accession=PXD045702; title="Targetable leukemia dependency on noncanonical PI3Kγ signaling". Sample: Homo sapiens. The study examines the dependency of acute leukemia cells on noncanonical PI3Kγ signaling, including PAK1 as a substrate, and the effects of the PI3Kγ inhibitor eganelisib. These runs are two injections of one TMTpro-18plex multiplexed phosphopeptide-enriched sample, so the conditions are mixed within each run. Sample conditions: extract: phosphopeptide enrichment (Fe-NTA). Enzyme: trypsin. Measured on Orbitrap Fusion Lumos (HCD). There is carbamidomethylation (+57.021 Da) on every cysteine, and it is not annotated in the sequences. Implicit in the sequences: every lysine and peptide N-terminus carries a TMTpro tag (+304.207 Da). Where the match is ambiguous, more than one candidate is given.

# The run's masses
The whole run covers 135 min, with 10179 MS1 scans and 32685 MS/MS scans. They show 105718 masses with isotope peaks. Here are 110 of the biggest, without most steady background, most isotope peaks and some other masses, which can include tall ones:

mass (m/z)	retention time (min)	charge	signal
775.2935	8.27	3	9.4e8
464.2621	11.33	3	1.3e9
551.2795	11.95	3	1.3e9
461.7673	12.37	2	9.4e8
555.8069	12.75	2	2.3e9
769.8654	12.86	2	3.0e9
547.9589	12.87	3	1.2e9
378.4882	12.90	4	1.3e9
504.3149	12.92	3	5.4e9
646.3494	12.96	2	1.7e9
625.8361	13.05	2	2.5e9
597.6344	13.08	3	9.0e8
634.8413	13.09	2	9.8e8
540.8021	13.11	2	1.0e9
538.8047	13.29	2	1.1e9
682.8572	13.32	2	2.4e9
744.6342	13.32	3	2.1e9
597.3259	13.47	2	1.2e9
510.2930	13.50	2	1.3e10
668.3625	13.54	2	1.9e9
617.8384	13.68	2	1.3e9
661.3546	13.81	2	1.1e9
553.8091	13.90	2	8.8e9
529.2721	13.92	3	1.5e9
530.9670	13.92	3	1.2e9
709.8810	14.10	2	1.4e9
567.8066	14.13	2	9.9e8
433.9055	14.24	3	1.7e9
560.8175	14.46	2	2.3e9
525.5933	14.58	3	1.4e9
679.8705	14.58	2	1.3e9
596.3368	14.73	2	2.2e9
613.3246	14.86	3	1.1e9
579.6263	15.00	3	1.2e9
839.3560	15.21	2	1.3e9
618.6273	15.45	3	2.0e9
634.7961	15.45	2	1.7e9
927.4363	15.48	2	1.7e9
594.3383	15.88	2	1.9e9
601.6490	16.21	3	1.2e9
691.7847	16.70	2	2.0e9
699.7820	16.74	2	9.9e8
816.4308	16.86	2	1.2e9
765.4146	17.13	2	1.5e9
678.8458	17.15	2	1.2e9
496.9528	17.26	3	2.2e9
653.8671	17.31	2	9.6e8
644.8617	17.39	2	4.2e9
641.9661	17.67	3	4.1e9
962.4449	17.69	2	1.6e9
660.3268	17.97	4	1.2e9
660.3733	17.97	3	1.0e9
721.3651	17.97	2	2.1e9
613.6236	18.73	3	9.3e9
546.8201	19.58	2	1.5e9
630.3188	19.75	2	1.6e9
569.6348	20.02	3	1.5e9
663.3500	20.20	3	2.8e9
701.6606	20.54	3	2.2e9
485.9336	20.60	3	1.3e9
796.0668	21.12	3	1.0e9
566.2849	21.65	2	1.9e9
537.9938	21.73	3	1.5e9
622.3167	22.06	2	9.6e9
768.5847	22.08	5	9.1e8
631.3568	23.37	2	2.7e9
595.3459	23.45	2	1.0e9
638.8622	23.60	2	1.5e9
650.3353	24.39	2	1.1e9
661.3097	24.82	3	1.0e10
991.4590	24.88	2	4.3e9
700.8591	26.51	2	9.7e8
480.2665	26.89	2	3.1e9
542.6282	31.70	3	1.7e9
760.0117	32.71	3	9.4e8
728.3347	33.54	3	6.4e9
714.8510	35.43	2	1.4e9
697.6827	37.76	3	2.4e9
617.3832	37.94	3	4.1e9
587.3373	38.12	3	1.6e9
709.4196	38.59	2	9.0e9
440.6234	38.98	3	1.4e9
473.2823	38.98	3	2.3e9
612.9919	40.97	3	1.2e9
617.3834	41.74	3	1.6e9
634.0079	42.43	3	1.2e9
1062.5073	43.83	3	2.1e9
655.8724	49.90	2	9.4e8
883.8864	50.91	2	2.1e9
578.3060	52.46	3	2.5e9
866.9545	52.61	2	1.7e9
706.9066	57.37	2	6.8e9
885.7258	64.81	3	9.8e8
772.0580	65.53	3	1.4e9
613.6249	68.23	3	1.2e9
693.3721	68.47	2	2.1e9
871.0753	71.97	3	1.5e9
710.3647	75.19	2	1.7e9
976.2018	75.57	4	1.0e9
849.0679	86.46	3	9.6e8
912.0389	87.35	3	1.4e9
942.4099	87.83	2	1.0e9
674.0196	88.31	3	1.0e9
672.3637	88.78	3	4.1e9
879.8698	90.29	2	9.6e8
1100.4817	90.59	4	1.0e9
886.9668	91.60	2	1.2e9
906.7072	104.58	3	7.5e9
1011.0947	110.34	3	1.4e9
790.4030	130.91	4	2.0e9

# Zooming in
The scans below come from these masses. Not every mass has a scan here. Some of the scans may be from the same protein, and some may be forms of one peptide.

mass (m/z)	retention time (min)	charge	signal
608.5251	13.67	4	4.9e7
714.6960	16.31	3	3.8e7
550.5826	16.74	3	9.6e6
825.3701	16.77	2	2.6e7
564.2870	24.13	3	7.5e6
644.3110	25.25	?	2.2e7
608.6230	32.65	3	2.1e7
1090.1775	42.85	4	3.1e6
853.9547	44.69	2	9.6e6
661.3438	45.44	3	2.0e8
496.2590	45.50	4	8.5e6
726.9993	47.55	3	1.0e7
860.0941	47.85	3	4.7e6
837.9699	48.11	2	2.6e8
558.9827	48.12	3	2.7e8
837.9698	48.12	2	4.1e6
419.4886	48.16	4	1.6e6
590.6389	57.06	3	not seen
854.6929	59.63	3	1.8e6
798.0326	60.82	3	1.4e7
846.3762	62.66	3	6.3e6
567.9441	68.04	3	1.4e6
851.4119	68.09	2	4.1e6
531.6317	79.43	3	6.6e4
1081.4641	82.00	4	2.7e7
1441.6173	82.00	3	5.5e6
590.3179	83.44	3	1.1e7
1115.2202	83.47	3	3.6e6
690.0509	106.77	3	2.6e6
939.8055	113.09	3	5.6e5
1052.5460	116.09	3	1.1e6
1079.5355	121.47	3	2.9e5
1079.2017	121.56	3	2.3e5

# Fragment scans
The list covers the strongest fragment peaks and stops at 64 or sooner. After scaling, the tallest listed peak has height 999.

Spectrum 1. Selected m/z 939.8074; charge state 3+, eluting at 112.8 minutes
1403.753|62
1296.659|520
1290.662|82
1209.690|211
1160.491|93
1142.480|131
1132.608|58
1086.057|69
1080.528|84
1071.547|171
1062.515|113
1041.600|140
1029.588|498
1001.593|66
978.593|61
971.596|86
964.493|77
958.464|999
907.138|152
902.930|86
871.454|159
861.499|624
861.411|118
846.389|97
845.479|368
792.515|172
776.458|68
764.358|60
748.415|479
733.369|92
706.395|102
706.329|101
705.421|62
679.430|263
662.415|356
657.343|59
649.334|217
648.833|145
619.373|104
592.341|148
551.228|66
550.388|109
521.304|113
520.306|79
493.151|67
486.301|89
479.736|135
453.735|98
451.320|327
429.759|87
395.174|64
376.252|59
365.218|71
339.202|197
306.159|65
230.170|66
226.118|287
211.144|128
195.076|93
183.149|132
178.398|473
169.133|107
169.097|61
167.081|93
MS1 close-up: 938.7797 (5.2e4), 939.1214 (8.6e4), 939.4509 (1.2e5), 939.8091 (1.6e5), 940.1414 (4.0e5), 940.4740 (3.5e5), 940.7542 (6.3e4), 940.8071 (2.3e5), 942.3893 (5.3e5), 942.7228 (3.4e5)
Candidate: AGSVELPAPS(ph)PMPQLPPDTLEMR [90%]
Source protein: Ribonuclease P protein subunit p25-like protein (RPP25L, Q8N5L8)
Peak identities:
306.159  y2
649.334  y5
764.358  y6
861.411  y7
958.464  y8
479.736  y8++
1071.547  y9
1296.659  y11
648.833  y11++
376.252  b1
520.306  b3
619.373  b4
748.415  b5
861.499  b6
1029.588  b8
1001.593  a8
907.138  precursor-H3PO4+++
169.097  int PA
183.149  int LP-CO
211.144  int LP
226.118  int PQ
339.202  int PQL
493.151  int PS(ph)PM

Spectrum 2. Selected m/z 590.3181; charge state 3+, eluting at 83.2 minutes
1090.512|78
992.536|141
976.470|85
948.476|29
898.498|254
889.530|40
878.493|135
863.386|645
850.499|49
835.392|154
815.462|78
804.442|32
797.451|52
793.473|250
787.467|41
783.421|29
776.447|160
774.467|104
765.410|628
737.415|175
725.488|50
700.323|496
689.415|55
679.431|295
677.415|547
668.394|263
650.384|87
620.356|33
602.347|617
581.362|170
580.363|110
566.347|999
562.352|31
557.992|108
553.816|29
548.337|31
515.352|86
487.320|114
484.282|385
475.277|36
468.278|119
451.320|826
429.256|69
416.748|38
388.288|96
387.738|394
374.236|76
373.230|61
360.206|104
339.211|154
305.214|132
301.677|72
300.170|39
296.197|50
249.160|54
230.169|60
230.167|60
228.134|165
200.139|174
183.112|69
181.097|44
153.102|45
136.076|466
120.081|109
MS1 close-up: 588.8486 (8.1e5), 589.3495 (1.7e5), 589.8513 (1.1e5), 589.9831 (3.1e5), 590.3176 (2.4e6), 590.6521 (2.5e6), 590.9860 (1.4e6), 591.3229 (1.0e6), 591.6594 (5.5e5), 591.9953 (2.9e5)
Candidate: S(ph)LDYLNLDK [99%]
Source protein: Macrophage immunometabolism regulator (MACIR, Q96GV9)
Peak identities:
451.320  y1
566.347  y2
679.431  y3
793.473  y4
700.323  b3
863.386  b4
976.470  b5
1090.512  b6
548.337  y2-H2O
776.447  y4-NH3
889.530  y5-NH3
487.320  b2-H3PO4
602.347  b3-H3PO4
765.410  b4-H3PO4
878.493  b5-H3PO4
992.536  b6-H3PO4
835.392  a4
948.476  a5
200.139  int LN-CO
228.134  int LN
136.076  Imm-Y
305.214  whole tag

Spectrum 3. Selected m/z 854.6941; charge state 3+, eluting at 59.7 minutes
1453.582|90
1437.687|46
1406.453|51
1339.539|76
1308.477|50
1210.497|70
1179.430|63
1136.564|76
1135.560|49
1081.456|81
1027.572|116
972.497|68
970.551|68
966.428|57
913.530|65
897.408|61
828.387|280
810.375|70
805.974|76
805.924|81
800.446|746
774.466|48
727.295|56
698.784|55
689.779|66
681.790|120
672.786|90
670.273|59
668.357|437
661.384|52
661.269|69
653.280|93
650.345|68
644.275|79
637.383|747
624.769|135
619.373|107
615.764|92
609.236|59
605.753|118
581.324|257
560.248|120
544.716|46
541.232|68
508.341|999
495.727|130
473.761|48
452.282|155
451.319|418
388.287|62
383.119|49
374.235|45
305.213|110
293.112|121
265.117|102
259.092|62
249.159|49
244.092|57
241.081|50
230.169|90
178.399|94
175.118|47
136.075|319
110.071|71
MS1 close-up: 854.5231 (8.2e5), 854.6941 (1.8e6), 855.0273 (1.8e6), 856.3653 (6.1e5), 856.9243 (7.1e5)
Candidate: FESCS(ph)S(ph)DEEGGLYEGK [99%]
Source protein: Regulator of G-protein signaling 12 (RGS12, O14924)
Peak identities:
451.319  y1
508.341  y2
637.383  y3
800.446  y4
913.530  y5
970.551  y6
1027.572  y7
452.282  b1
581.324  b2
668.357  b3
828.387  b4
1406.453  b8
619.373  y3-H2O
650.345  b3-H2O
810.375  b4-H2O
897.408  b5-H3PO4
1179.430  b7-H3PO4
1308.477  b8-H3PO4
241.081  int EE-H2O
244.092  int EGG
259.092  int EE
265.117  int YE-CO
293.112  int YE
136.075  Imm-Y
305.213  whole tag

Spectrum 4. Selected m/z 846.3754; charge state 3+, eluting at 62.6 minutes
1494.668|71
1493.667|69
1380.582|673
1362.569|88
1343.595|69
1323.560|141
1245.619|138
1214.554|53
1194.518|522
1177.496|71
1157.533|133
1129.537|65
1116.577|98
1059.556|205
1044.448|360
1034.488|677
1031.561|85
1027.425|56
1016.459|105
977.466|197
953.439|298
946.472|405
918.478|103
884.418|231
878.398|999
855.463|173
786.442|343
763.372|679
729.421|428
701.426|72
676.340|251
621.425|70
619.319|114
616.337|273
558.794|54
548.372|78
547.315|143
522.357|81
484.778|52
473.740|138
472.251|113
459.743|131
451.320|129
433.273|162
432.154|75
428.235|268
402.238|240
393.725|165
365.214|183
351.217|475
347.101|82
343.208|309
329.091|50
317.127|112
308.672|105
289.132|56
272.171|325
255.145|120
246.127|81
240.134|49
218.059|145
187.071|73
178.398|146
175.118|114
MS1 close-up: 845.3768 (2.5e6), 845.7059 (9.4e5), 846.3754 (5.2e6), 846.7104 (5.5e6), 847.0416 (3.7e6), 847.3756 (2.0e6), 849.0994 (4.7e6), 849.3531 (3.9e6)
Candidate: QNS(ph)LGCIGECGVDSGFEAPR [99%]
Source protein: RNA-binding protein MEX3A (MEX3A, A1L020)
Peak identities:
175.118  y1
272.171  y2
343.208  y3
472.251  y4
619.319  y5
676.340  y6
763.372  y7
878.398  y8
977.466  y9
1034.488  y10
1194.518  y11
1323.560  y12
1380.582  y13
1493.667  y14
433.273  b1
547.315  b2
884.418  b5
1044.448  b6
1157.533  b7
1214.554  b8
1343.595  b9
255.145  y2-NH3
1177.496  y11-NH3
1362.569  y13-H2O
616.337  b3-H3PO4
729.421  b4-H3PO4
786.442  b5-H3PO4
946.472  b6-H3PO4
1027.425  b6-NH3
1059.556  b7-H3PO4
1116.577  b8-H3PO4
1245.619  b9-H3PO4
1016.459  a6
1129.537  a7
187.071  int GE
218.059  int GC
317.127  int CGV
329.091  int GEC-H2O
347.101  int GEC
432.154  int CGVD
1494.668  y14 iso1

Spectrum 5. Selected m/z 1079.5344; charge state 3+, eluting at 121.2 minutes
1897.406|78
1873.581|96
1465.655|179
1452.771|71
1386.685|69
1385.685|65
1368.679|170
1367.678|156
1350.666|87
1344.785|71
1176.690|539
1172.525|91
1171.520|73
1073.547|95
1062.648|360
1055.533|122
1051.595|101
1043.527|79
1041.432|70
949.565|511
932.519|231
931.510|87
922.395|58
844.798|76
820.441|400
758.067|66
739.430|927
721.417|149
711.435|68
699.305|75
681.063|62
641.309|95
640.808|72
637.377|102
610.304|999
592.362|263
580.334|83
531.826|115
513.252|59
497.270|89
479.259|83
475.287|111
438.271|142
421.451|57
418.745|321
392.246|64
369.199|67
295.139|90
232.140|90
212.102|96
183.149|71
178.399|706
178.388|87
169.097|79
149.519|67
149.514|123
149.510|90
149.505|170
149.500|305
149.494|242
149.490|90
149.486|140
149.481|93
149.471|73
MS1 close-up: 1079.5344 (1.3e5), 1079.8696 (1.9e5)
Candidate: SLSFPILNPALS(ph)QPSQPSS(ph)PLPGSHGR at M+1 [50%]; alternatively SLSFPILNPALSQPS(ph)QPSS(ph)PLPGSHGR at M+1 [30%]; alternatively SLSFPILNPALS(ph)QPSQPS(ph)SPLPGSHGR at M+1 [10%]; alternatively SLSFPILNPALSQPS(ph)QPS(ph)SPLPGSHGR at M+1 [5%]
Same sequence; the site is what is uncertain.
Source protein: RING finger protein 214 (RNF214, Q8ND24)
Peak identities, taking the likeliest candidate:
232.140  y2
369.199  y3
513.252  y5
610.304  y6
820.441  y8
1171.520  y11
392.246  b1
592.362  b3
739.430  b4
949.565  b6
1062.648  b7
1176.690  b8
1344.785  b10
1073.547  y11-H3PO4
1385.685  y14-H3PO4
1465.655  y14-H2O
721.417  b4-H2O
711.435  a4
169.097  int PA
212.102  int NP
438.271  int PILN
1172.525  y11 iso1
1386.685  y14-H3PO4 iso1

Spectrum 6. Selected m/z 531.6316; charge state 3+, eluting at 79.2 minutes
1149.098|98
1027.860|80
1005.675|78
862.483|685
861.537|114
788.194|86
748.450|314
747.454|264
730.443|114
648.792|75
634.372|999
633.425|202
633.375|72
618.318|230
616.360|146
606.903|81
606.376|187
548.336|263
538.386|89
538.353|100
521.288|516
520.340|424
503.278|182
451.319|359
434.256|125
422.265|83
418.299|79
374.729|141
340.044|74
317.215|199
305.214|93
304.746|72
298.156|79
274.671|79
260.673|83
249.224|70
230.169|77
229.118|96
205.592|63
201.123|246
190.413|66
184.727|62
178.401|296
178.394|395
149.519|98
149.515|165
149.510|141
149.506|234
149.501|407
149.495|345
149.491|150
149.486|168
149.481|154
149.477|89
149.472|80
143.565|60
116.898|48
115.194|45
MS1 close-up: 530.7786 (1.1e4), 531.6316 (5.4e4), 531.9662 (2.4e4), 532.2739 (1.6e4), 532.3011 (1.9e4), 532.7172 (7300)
Candidate: ESILDLS(ph)K [99%]
Source protein: U6 snRNA-associated Sm-like protein LSm7 (LSM7, Q9UK45)
Peak identities:
451.319  y1
618.318  y2
434.256  b1
521.288  b2
634.372  b3
747.454  b4
862.483  b5
520.340  y2-H3PO4
260.673  y2-H3PO4++
633.425  y3-H3PO4
317.215  y3-H3PO4++
748.450  y4-H3PO4
374.729  y4-H3PO4++
861.537  y5-H3PO4
503.278  b2-H2O
616.360  b3-H2O
606.376  a3
201.123  int SI
229.118  int LD
305.214  whole tag

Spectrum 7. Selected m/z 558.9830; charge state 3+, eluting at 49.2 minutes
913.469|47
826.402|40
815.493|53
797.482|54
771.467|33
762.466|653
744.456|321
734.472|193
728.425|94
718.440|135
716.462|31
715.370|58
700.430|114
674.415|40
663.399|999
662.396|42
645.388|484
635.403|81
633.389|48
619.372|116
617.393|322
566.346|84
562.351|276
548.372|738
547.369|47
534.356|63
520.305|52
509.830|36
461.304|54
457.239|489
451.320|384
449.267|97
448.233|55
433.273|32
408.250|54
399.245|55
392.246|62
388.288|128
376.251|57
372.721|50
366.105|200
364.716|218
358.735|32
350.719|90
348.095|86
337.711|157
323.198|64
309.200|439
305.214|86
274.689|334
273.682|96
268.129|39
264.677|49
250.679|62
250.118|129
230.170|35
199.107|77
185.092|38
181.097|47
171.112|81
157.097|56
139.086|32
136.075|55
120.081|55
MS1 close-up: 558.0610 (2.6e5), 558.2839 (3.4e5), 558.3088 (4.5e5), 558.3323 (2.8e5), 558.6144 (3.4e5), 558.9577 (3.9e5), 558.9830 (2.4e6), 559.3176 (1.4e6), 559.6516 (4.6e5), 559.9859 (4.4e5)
Candidate: SGLTVPTS(ph)PK [98%]
Source protein: Programmed cell death protein 4 (PDCD4, Q53EL6)
Peak identities:
451.320  y1
548.372  y2
274.689  y2++
715.370  y3
913.469  y5
457.239  y5++
392.246  b1
449.267  b2
562.351  b3
663.399  b4
762.466  b5
617.393  y3-H3PO4
309.200  y3-H3PO4++
718.440  y4-H3PO4
815.493  y5-H3PO4
408.250  y5-H3PO4++
448.233  y5-H2O++
645.388  b4-H2O
744.456  b5-H2O
534.356  a3
635.403  a4
734.472  a5
171.112  int GL
181.097  int PT-H2O
199.107  int PT
348.095  int PTS(ph)-H2O
366.105  int PTS(ph)
305.214  whole tag

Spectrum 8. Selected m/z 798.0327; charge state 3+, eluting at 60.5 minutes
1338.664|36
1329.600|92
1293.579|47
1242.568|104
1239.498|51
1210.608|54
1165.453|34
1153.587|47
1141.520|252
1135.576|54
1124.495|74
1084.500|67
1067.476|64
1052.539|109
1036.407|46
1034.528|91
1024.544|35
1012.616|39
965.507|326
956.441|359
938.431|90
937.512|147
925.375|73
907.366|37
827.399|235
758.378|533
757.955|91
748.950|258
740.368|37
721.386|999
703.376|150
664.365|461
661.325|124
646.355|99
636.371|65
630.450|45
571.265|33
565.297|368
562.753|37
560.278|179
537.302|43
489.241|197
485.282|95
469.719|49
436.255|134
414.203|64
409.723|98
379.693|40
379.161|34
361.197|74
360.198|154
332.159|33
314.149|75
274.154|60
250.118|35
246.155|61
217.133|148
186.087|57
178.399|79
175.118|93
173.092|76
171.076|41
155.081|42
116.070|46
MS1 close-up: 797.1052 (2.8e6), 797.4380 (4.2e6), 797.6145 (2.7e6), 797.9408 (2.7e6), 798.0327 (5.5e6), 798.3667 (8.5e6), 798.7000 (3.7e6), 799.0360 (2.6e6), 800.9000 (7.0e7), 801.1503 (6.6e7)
Candidate: MEVGPFSTGQES(ph)PTAENAR [99%]
Source protein: Ribosomal biogenesis protein LAS1L (LAS1L, Q9Y4W2)
Peak identities:
175.118  y1
246.155  y2
360.198  y3
489.241  y4
560.278  y5
661.325  y6
758.378  y7
379.693  y7++
925.375  y8
1239.498  y11
436.255  b1
565.297  b2
664.365  b3
721.386  b4
965.507  b6
1052.539  b7
1153.587  b8
1210.608  b9
1338.664  b10
740.368  y7-H2O
827.399  y8-H3PO4
907.366  y8-H2O
414.203  y8-H3PO4++
956.441  y9-H3PO4
1036.407  y9-H2O
1084.500  y10-H3PO4
1165.453  y10-NH3
1141.520  y11-H3PO4
571.265  y11-H3PO4++
1242.568  y12-H3PO4
1329.600  y13-H3PO4
646.355  b3-H2O
703.376  b4-H2O
1034.528  b7-H2O
1135.576  b8-H2O
537.302  a2
636.371  a3
937.512  a6
1024.544  a7
155.081  int GP
173.092  int TA
186.087  int GQ
314.149  int PFS-H2O
332.159  int PFS

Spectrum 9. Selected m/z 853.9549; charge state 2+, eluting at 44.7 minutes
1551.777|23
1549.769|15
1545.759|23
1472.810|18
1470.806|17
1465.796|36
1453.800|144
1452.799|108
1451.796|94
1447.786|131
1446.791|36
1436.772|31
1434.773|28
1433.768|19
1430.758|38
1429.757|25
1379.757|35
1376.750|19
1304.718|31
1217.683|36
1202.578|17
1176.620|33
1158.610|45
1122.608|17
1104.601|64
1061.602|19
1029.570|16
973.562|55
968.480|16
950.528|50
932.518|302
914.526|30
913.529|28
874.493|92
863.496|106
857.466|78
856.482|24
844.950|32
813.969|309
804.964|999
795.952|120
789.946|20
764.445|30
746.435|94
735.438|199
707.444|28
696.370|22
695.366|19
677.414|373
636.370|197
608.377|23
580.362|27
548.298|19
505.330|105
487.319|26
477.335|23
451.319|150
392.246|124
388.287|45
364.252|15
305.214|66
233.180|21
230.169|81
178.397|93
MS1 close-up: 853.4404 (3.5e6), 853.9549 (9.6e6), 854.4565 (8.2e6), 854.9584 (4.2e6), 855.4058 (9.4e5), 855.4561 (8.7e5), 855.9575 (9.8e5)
Candidate: SIMVQS(ph)PEK [99%]
Source protein: Bifunctional 3'-5' exonuclease/ATP-dependent helicase WRN (WRN, Q14191)
Peak identities:
451.319  y1
580.362  y2
677.414  y3
1202.578  y7
392.246  b1
505.330  b2
636.370  b3
735.438  b4
863.496  b5
746.435  y4-H3PO4
874.493  y5-H3PO4
973.562  y6-H3PO4
1104.601  y7-H3PO4
1217.683  y8-H3PO4
487.319  b2-H2O
932.518  b6-H3PO4
1029.570  b7-H3PO4
1158.610  b8-H3PO4
364.252  a1
477.335  a2
608.377  a3
707.444  a4
804.964  precursor-H3PO4++
844.950  precursor-H2O++
305.214  whole tag

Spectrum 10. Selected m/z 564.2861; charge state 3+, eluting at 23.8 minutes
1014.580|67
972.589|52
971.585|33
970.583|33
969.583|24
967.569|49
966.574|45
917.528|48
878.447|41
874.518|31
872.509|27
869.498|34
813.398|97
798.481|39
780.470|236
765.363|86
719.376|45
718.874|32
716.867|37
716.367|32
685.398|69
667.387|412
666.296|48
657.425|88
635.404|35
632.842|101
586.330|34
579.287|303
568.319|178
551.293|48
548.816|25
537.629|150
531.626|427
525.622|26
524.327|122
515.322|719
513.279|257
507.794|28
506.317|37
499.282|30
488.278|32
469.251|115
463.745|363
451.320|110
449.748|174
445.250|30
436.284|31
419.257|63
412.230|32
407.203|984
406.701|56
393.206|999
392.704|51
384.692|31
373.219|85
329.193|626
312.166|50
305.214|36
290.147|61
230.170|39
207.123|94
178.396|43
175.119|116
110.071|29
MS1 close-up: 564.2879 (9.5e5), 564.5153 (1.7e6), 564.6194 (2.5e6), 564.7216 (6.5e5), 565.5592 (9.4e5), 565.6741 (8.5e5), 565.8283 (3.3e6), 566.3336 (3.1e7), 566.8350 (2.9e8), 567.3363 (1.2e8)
Candidate: NCPHIVVGT(ph)PGR [99%]
Source protein: Spliceosome RNA helicase DDX39B (DDX39B, Q13838)
Peak identities:
175.119  y1
329.193  y3
666.296  y6
765.363  y7
878.447  y8
419.257  b1
579.287  b2
813.398  b4
407.203  b4++
463.745  b5++
513.279  b6++
312.166  y3-NH3
412.230  y4-H3PO4
469.251  y5-H3PO4
568.319  y6-H3PO4
667.387  y7-H3PO4
780.470  y8-H3PO4
917.528  y9-H3PO4
1014.580  y10-H3PO4
507.794  y10-H3PO4++
632.842  b9-H3PO4++
551.293  a2
531.626  precursor-H3PO4+++
110.071  Imm-H
305.214  whole tag

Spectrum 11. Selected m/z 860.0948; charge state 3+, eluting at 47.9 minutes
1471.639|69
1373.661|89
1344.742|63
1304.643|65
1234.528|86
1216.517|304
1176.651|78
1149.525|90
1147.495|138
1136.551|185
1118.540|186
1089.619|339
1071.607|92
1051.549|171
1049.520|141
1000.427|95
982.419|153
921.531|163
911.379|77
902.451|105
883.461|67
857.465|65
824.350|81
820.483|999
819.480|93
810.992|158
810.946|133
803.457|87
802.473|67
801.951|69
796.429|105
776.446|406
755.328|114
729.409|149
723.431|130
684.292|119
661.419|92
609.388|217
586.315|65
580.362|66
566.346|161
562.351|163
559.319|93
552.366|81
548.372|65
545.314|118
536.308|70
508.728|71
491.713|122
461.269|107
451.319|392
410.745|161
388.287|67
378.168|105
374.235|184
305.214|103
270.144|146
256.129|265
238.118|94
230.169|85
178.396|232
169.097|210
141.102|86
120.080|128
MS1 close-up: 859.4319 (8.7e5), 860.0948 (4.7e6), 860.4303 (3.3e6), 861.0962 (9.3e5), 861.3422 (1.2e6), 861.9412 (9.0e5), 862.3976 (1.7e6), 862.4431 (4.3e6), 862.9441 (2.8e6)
Candidate: S(ph)PDASSAFSPASPATPNGTK [99%]
Source protein: mRNA export factor GLE1 (GLE1, Q53GS7)
Peak identities:
451.319  y1
552.366  y2
609.388  y3
723.431  y4
820.483  y5
410.745  y5++
921.531  y6
461.269  y6++
1089.619  y8
545.314  y8++
1176.651  y9
1344.742  y11
684.292  b3
755.328  b4
1000.427  b7
1147.495  b8
1234.528  b9
802.473  y5-H2O
803.457  y5-NH3
1071.607  y8-H2O
536.308  y8-H2O++
586.315  b3-H3PO4
824.350  b5-H2O
911.379  b6-H2O
902.451  b7-H3PO4
982.419  b7-H2O
1049.520  b8-H3PO4
1136.551  b9-H3PO4
1216.517  b9-H2O
1304.643  b11-H3PO4
1471.639  b12-H2O
141.102  int PA-CO
169.097  int PA
238.118  int SPA-H2O
256.129  int SPA
270.144  int PAT
120.080  Imm-F
305.214  whole tag

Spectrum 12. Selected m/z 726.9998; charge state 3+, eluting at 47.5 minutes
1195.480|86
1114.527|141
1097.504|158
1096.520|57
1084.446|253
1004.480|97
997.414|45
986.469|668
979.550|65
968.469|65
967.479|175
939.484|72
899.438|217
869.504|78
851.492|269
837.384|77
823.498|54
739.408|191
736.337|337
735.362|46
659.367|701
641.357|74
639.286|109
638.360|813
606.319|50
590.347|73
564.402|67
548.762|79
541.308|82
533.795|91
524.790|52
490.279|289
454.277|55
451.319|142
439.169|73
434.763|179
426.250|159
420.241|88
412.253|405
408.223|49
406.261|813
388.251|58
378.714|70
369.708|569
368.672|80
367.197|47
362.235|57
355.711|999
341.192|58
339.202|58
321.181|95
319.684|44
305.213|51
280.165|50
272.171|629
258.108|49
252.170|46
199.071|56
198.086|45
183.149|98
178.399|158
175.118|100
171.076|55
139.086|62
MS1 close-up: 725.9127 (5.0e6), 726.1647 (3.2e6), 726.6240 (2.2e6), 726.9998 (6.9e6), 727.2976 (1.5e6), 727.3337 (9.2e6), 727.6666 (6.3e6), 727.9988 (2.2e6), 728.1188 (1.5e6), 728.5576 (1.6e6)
Candidate: TPSS(ph)PLQSCTPSLS(ph)PR [98%]
Source protein: Adrenocortical dysplasia protein homolog (ACD, Q96AP0)
Peak identities:
175.118  y1
272.171  y2
439.169  y3
639.286  y5
736.337  y6
368.672  y6++
837.384  y7
997.414  y8
1084.446  y9
406.261  b1
590.347  b3
967.479  b6
341.192  y3-H3PO4
454.277  y4-H3PO4
541.308  y5-H3PO4
638.360  y6-H3PO4
319.684  y6-H3PO4++
739.408  y7-H3PO4
899.438  y8-H3PO4
986.469  y9-H3PO4
1114.527  y10-H3PO4
1195.480  y10-NH3
659.367  b4-H3PO4
869.504  b6-H3PO4
939.484  a6
339.202  int PLQ
305.213  whole tag

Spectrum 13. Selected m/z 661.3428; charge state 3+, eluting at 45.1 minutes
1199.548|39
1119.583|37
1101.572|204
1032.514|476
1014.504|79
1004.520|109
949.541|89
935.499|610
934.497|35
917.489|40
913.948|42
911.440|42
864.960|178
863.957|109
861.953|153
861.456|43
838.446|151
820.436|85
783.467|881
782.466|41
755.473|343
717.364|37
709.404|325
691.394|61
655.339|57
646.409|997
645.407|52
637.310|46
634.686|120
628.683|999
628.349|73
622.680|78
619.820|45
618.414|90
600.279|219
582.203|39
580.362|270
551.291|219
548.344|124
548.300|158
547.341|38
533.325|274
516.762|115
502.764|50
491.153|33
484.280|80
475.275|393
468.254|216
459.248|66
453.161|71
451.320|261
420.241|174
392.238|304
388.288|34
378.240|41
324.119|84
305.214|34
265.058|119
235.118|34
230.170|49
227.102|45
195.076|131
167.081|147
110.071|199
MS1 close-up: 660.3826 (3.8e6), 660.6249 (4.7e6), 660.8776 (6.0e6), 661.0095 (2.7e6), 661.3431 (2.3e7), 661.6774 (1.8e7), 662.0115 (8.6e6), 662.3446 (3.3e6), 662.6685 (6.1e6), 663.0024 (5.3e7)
Candidate: DLLHPS(ph)PEEEK [99%]
Source protein: Small ribosomal subunit protein eS27 (RPS27, P42677)
Peak identities:
451.320  y1
580.362  y2
709.404  y3
838.446  y4
935.499  y5
468.254  y5++
1199.548  y7
600.279  y7++
420.241  b1
533.325  b2
646.409  b3
783.467  b4
392.238  b4++
637.310  b8++
691.394  y3-H2O
820.436  y4-H2O
917.489  y5-H2O
459.248  y5-H2O++
1004.520  y6-H3PO4
502.764  y6-H3PO4++
1101.572  y7-H3PO4
551.291  y7-H3PO4++
619.820  y8-H3PO4++
949.541  b6-H3PO4
475.275  b6-H3PO4++
717.364  b10-H3PO4++
618.414  a3
755.473  a4
628.683  precursor-H3PO4+++
655.339  precursor-H2O+++
227.102  int PE
235.118  int HP
265.058  int PS(ph)
491.153  int PS(ph)PE
110.071  Imm-H
305.214  whole tag

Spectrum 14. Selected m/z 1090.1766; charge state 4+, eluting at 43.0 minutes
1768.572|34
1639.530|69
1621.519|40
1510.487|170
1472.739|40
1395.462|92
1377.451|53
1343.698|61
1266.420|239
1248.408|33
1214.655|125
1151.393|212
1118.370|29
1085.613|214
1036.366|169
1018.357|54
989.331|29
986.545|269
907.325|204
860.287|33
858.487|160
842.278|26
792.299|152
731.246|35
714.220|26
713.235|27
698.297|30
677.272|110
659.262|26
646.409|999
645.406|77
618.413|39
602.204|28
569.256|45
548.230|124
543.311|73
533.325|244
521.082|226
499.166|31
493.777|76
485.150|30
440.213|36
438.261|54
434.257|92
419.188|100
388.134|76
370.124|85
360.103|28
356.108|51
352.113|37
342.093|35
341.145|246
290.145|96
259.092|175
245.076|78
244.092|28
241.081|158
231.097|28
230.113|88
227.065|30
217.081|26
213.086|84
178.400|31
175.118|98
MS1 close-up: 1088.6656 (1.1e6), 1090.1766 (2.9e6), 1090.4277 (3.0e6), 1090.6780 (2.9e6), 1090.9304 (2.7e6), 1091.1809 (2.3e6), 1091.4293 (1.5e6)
Candidate: EVLPDQVEEEEENDDQEEEEEDEDDEDDEEEDR [99%]
Source protein: Ribosomal biogenesis protein LAS1L (LAS1L, Q9Y4W2)
Peak identities:
175.118  y1
290.145  y2
419.188  y3
548.230  y4
677.272  y5
792.299  y6
907.325  y7
1036.366  y8
1151.393  y9
1266.420  y10
1395.462  y11
1510.487  y12
1639.530  y13
1768.572  y14
434.257  b1
533.325  b2
646.409  b3
858.487  b5
986.545  b6
1085.613  b7
1214.655  b8
1343.698  b9
1472.739  b10
659.262  y5-H2O
1018.357  y8-H2O
1248.408  y10-H2O
1377.451  y11-H2O
1621.519  y13-H2O
618.413  a3
213.086  int PD
217.081  int ED-CO
227.065  int ED-H2O
231.097  int EE-CO
241.081  int EE-H2O
244.092  int DQ
245.076  int ED
259.092  int EE
341.145  int PDQ
342.093  int DED-H2O
360.103  int DED
370.124  int EEE-H2O
388.134  int EEE
440.213  int PDQV
569.256  int PDQVE
698.297  int PDQVEE

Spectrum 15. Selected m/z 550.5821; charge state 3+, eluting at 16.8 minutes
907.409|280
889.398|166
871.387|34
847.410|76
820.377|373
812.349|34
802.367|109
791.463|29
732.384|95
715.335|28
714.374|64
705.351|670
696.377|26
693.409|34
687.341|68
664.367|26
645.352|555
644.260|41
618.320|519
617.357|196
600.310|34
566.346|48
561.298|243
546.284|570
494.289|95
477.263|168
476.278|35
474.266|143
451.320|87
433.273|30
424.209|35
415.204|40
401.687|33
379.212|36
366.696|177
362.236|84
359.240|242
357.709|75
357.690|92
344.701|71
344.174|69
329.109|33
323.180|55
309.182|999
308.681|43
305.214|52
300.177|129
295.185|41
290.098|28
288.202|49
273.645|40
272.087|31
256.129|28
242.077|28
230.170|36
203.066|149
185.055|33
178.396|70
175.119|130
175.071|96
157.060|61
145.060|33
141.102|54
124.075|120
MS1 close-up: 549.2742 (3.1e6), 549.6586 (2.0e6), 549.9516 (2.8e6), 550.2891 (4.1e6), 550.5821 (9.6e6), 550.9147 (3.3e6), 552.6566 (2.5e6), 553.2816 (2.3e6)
Candidate: GDS(ph)VSDSGSDALR [99%]
Source protein: Programmed cell death protein 4 (PDCD4, Q53EL6)
Peak identities:
175.119  y1
288.202  y2
359.240  y3
474.266  y4
561.298  y5
618.320  y6
705.351  y7
820.377  y8
907.409  y9
362.236  b1
477.263  b2
644.260  b3
600.310  y6-H2O
687.341  y7-H2O
344.174  y7-H2O++
802.367  y8-H2O
401.687  y8-H2O++
889.398  y9-H2O
546.284  b3-H3PO4
645.352  b4-H3PO4
732.384  b5-H3PO4
812.349  b5-H2O
847.410  b6-H3PO4
145.060  int SG
175.071  int SD-CO
185.055  int SD-H2O
203.066  int SD
272.087  int SDS-H2O
290.098  int SDS
305.214  whole tag

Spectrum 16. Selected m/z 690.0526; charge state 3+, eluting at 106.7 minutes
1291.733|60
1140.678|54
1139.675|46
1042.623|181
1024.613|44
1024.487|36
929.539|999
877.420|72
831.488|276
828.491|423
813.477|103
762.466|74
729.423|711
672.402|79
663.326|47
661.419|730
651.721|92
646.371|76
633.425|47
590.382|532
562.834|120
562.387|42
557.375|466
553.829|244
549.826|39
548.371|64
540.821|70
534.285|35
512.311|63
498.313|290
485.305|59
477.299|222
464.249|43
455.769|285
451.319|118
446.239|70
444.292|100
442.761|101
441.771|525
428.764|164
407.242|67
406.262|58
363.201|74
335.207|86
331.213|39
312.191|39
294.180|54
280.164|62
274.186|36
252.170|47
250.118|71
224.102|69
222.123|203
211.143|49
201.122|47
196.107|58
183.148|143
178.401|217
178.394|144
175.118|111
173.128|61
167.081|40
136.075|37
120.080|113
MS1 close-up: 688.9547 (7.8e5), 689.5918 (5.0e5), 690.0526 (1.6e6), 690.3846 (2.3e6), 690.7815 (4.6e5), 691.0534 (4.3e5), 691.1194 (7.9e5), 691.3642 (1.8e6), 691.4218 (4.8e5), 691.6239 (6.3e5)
Candidate: TALATS(ph)PITVGDLGIVR [99%]
Source protein: Probable splicing factor YJU2B (YJU2B, P13994)
Peak identities:
175.118  y1
274.186  y2
444.292  y4
557.375  y5
672.402  y6
729.423  y7
828.491  y8
929.539  y9
1042.623  y10
1139.675  y11
406.262  b1
477.299  b2
590.382  b3
661.419  b4
762.466  b5
1024.613  y10-H2O
831.488  b6-H3PO4
562.387  a3
633.425  a4
173.128  int TV-CO
183.148  int PI-CO
201.122  int TV
211.143  int PI
294.180  int PIT-H2O
312.191  int PIT
1140.678  y11 iso1

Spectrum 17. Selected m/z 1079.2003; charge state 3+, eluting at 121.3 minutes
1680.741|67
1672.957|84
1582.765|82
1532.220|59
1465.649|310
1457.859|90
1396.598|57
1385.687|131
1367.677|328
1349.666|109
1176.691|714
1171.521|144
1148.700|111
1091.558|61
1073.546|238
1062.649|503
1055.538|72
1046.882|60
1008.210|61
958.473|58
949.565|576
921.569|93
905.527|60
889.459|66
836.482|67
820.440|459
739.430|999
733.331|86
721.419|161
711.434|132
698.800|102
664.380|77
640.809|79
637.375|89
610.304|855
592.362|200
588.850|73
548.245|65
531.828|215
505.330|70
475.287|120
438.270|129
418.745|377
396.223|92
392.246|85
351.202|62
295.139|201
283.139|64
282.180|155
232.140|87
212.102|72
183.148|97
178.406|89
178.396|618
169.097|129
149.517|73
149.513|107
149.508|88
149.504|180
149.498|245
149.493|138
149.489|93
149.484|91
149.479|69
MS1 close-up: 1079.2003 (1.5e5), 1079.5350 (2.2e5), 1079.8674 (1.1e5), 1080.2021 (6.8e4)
Candidate: SLSFPILNPALSQPS(ph)QPSS(ph)PLPGSHGR [85%]; alternatively SLSFPILNPALS(ph)QPSQPSS(ph)PLPGSHGR [10%]
Same sequence; the site is what is uncertain.
Source protein: RING finger protein 214 (RNF214, Q8ND24)
Peak identities, taking the likeliest candidate:
232.140  y2
610.304  y6
820.440  y8
1171.521  y11
392.246  b1
505.330  b2
592.362  b3
739.430  b4
836.482  b5
949.565  b6
1062.649  b7
1176.691  b8
1457.859  b11
1672.957  b13
889.459  y9-H3PO4
1465.649  y14-H3PO4
733.331  y14-H3PO4++
1680.741  y16-H3PO4
721.419  b4-H2O
711.434  a4
921.569  a6
1148.700  a8
169.097  int PA
212.102  int NP
282.180  int PAL
283.139  int NPA
396.223  int LNPA
438.270  int PILN

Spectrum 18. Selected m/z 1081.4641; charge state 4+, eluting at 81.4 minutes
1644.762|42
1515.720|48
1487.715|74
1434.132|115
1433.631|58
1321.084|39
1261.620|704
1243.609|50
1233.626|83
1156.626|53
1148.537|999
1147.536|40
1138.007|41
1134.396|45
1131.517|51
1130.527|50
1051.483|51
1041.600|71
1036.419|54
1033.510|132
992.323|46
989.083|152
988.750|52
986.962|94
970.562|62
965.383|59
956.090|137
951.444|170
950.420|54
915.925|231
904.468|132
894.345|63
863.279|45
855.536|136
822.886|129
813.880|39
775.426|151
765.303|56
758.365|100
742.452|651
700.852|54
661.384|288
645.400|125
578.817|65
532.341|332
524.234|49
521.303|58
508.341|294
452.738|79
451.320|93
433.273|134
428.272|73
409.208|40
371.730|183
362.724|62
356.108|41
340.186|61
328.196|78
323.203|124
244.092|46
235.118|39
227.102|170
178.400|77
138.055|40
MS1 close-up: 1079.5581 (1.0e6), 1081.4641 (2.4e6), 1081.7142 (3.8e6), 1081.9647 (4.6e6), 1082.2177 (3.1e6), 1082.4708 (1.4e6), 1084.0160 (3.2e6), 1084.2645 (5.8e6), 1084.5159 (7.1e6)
Candidate: GAVENEEDLPELS(ph)DS(ph)GDEAAWEDEDDADLPHGK [99%]
Source protein: Protein arginine N-methyltransferase 3 (PRMT3, O60678)
Peak identities:
451.320  y1
508.341  y2
645.400  y3
323.203  y3++
742.452  y4
371.730  y4++
855.536  y5
428.272  y5++
970.562  y6
1041.600  y7
521.303  y7++
1156.626  y8
578.817  y8++
700.852  y10++
1515.720  y11
758.365  y11++
1644.762  y12
822.886  y12++
915.925  y13++
951.444  y14++
986.962  y15++
1051.483  y16++
433.273  b2
532.341  b3
661.384  b4
775.426  b5
904.468  b6
1033.510  b7
1148.537  b8
1261.620  b9
1487.715  b11
813.880  y12-H2O++
1130.527  b8-H2O
1131.517  b8-NH3
1243.609  b9-H2O
1233.626  a9
227.102  int PE
235.118  int PH
244.092  int EN
340.186  int LPE

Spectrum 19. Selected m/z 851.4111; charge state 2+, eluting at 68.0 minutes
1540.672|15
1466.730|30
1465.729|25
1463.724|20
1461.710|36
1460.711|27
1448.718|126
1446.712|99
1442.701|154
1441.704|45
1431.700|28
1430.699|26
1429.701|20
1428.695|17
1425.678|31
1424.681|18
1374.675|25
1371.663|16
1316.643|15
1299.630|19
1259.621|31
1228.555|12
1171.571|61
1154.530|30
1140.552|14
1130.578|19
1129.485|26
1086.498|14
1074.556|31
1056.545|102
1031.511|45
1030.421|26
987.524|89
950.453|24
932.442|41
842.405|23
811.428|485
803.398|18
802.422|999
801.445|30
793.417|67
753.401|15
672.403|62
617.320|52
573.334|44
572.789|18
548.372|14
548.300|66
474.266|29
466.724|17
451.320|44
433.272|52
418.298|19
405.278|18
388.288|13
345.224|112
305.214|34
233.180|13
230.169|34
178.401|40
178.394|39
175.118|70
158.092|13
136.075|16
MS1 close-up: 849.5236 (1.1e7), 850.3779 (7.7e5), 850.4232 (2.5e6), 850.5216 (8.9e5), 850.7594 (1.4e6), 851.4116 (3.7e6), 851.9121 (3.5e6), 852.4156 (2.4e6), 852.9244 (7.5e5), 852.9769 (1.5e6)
Candidate: QDS(ph)WEVVEGLR [99%]
Source protein: Oxysterol-binding protein-related protein 3 (OSBPL3, Q9H4L5)
Peak identities:
175.118  y1
345.224  y3
474.266  y4
573.334  y5
672.403  y6
801.445  y7
987.524  y8
1154.530  y9
433.272  b1
548.300  b2
1030.421  b5
1129.485  b6
1228.555  b7
158.092  y1-NH3
1056.545  y9-H3PO4
1171.571  y10-H3PO4
617.320  b3-H3PO4
803.398  b4-H3PO4
932.442  b5-H3PO4
1031.511  b6-H3PO4
1130.578  b7-H3PO4
1259.621  b8-H3PO4
1316.643  b9-H3PO4
405.278  a1
802.422  precursor-H3PO4++
842.405  precursor-H2O++
305.214  whole tag

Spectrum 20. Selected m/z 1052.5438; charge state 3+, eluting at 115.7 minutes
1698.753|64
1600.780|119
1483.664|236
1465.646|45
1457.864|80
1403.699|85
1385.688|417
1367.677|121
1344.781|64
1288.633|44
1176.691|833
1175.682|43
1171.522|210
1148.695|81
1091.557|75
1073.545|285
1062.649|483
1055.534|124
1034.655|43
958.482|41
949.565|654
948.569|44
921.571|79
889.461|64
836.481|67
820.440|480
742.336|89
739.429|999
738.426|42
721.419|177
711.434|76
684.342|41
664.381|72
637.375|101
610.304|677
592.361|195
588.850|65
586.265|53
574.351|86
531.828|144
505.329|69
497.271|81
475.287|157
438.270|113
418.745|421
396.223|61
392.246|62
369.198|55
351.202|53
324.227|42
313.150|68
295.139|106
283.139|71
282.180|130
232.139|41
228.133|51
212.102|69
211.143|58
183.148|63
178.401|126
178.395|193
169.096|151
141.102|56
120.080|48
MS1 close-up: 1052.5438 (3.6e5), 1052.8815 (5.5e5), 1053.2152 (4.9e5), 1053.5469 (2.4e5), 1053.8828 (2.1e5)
Against scan 17, the neutral mass is about 79.97 Da lighter. The peaks in common include that scan's b6, b7, b8, b11, y2, y6, y8 and y11.
Candidate: SLSFPILNPALSQPSQPSS(ph)PLPGSHGR [98%]
Source protein: RING finger protein 214 (RNF214, Q8ND24)
Peak identities:
232.139  y2
369.198  y3
610.304  y6
820.440  y8
1171.522  y11
586.265  y11++
1483.664  y14
742.336  y14++
1698.753  y16
392.246  b1
505.329  b2
592.361  b3
739.429  b4
836.481  b5
949.565  b6
1062.649  b7
1176.691  b8
1344.781  b10
1457.864  b11
889.461  y9-H3PO4
1073.545  y11-H3PO4
1288.633  y13-H3PO4
1385.688  y14-H3PO4
1465.646  y14-H2O
1600.780  y16-H3PO4
574.351  b3-H2O
721.419  b4-H2O
711.434  a4
921.571  a6
1034.655  a7
1148.695  a8
141.102  int PA-CO
169.096  int PA
183.148  int PI-CO
211.143  int PI
212.102  int NP
228.133  int LN
282.180  int PAL
283.139  int NPA
295.139  int SQP-H2O
313.150  int SQP
324.227  int PIL
396.223  int LNPA
438.270  int PILN
497.271  int PALSQ
120.080  Imm-F

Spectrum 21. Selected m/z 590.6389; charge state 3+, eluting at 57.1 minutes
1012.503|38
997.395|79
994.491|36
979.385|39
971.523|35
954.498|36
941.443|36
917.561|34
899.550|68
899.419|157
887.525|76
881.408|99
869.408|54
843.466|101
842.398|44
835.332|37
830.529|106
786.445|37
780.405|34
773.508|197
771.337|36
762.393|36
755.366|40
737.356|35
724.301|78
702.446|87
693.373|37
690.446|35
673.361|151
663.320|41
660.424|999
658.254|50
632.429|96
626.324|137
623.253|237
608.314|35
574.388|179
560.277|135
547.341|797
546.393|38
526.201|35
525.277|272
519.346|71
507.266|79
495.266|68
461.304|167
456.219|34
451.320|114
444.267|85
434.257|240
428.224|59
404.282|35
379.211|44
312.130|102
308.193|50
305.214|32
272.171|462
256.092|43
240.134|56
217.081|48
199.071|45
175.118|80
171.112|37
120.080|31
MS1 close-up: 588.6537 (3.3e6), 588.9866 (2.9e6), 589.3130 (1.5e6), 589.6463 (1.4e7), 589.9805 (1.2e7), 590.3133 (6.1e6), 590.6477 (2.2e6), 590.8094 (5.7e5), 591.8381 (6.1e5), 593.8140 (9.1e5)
Candidate: ELILGSETPSS(ph)PR [90%]; alternatively ELILGSETPS(ph)SPR [5%]
Same sequence; the site is what is uncertain.
Source protein: Adrenocortical dysplasia protein homolog (ACD, Q96AP0)
Peak identities, taking the likeliest candidate:
175.118  y1
272.171  y2
526.201  y4
623.253  y5
312.130  y5++
724.301  y6
997.395  y9
434.257  b1
547.341  b2
660.424  b3
773.508  b4
830.529  b5
917.561  b6
428.224  y4-H3PO4
525.277  y5-H3PO4
626.324  y6-H3PO4
755.366  y7-H3PO4
835.332  y7-H2O
842.398  y8-H3PO4
899.419  y9-H3PO4
979.385  y9-H2O
1012.503  y10-H3PO4
899.550  b6-H2O
519.346  a2
632.429  a3
171.112  int LG
199.071  int SE-H2O
217.081  int SE
305.214  whole tag

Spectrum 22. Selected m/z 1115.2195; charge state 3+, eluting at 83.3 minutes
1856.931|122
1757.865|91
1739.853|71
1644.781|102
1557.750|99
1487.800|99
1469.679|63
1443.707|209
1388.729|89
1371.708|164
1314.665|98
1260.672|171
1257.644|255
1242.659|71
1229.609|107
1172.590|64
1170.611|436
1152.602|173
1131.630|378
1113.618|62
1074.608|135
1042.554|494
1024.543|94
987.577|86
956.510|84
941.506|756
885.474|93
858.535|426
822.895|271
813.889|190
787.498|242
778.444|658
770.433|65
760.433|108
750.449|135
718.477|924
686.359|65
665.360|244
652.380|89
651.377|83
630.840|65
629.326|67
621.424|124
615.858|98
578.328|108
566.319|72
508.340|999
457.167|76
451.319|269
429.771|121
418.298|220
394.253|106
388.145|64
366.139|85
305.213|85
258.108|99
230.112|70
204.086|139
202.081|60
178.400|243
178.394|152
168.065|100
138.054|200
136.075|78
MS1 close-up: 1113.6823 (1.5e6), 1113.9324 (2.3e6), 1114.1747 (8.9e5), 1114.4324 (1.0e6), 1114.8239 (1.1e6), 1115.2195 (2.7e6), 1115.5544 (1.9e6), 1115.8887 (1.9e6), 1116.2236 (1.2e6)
Candidate: ICSIYTQSGENSLVQEGSEAS(ph)PIGK at M+1 [99%]
Source protein: Ribosomal biogenesis protein LAS1L (LAS1L, Q9Y4W2)
Peak identities:
451.319  y1
508.340  y2
621.424  y3
718.477  y4
885.474  y5
956.510  y6
1172.590  y8
1229.609  y9
418.298  b1
578.328  b2
665.360  b3
778.444  b4
941.506  b5
1042.554  b6
1170.611  b7
1257.644  b8
1314.665  b9
1443.707  b10
1557.750  b11
1644.781  b12
1757.865  b13
1856.931  b14
787.498  y5-H3PO4
394.253  y5-H3PO4++
858.535  y6-H3PO4
429.771  y6-H3PO4++
987.577  y7-H3PO4
1074.608  y8-H3PO4
1131.630  y9-H3PO4
566.319  y9-H3PO4++
1260.672  y10-H3PO4
630.840  y10-H3PO4++
1388.729  y11-H3PO4
1469.679  y11-NH3
1487.800  y12-H3PO4
760.433  b4-H2O
1024.543  b6-H2O
1152.602  b7-H2O
1739.853  b13-H2O
750.449  a4
202.081  int NS
230.112  int TQ
258.108  int QE
388.145  int SGEN
136.075  Imm-Y
305.213  whole tag

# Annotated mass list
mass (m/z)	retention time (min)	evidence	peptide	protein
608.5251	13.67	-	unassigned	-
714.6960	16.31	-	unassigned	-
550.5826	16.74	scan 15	GDS(ph)VSDSGSDALR	PDCD4
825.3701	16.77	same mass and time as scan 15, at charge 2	GDS(ph)VSDSGSDALR	PDCD4
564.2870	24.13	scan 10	NCPHIVVGT(ph)PGR	DDX39B
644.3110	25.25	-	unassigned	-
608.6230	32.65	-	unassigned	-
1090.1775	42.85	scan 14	EVLPDQVEEEEENDDQEEEEEDEDDEDDEEEDR	LAS1L
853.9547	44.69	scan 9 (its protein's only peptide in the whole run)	SIMVQS(ph)PEK	WRN (rests on one peptide)
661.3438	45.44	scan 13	DLLHPS(ph)PEEEK	RPS27
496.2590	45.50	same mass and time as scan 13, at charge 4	DLLHPS(ph)PEEEK	RPS27
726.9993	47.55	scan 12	TPSS(ph)PLQSCTPSLS(ph)PR	ACD
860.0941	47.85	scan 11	S(ph)PDASSAFSPASPATPNGTK	GLE1
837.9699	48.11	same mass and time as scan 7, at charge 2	SGLTVPTS(ph)PK	PDCD4
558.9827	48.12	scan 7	SGLTVPTS(ph)PK	PDCD4
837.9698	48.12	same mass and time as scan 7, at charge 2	SGLTVPTS(ph)PK	PDCD4
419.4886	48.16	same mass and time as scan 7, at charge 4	SGLTVPTS(ph)PK	PDCD4
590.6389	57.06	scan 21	ELILGSETPSS(ph)PR (site uncertain)	ACD
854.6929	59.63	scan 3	FESCS(ph)S(ph)DEEGGLYEGK	RGS12
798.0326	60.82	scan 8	MEVGPFSTGQES(ph)PTAENAR	LAS1L
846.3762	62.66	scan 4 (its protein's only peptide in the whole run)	QNS(ph)LGCIGECGVDSGFEAPR	MEX3A (rests on one peptide)
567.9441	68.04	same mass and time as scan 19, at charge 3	QDS(ph)WEVVEGLR	OSBPL3
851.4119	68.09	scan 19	QDS(ph)WEVVEGLR	OSBPL3
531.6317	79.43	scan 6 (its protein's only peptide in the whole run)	ESILDLS(ph)K	LSM7 (rests on one peptide)
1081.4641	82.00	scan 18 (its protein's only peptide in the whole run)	GAVENEEDLPELS(ph)DS(ph)GDEAAWEDEDDADLPHGK	PRMT3 (rests on one peptide)
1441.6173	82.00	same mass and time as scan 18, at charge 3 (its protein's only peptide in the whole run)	GAVENEEDLPELS(ph)DS(ph)GDEAAWEDEDDADLPHGK	PRMT3 (rests on one peptide)
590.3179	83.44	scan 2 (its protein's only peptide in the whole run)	S(ph)LDYLNLDK	MACIR (rests on one peptide)
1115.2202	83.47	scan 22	ICSIYTQSGENSLVQEGSEAS(ph)PIGK at M+1	LAS1L
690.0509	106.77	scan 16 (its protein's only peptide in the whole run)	TALATS(ph)PITVGDLGIVR	YJU2B (rests on one peptide)
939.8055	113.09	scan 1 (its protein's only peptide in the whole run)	AGSVELPAPS(ph)PMPQLPPDTLEMR	RPP25L (rests on one peptide)
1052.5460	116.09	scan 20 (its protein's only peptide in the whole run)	SLSFPILNPALSQPSQPSS(ph)PLPGSHGR	RNF214 (rests on one peptide)
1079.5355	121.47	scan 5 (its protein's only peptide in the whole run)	SLSFPILNPALS(ph)QPSQPSS(ph)PLPGSHGR at M+1 (site uncertain)	RNF214 (rests on one peptide)
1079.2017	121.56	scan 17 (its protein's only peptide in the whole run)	SLSFPILNPALSQPS(ph)QPSS(ph)PLPGSHGR (site uncertain)	RNF214 (rests on one peptide)

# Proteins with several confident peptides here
- Scans 7 and 15: 2 peptides of Programmed cell death protein 4 (PDCD4, Q53EL6). These scans cover residues 74-96 of its 469 residues.
- Scans 8, 14 and 22: 3 peptides of Ribosomal biogenesis protein LAS1L (LAS1L, Q9Y4W2). These scans cover residues 503-527 and 573-624 of its 734 residues.
- Scans 12 and 21: 2 peptides of Adrenocortical dysplasia protein homolog (ACD, Q96AP0). These scans cover residues 15-27 and 336-351 of its 458 residues.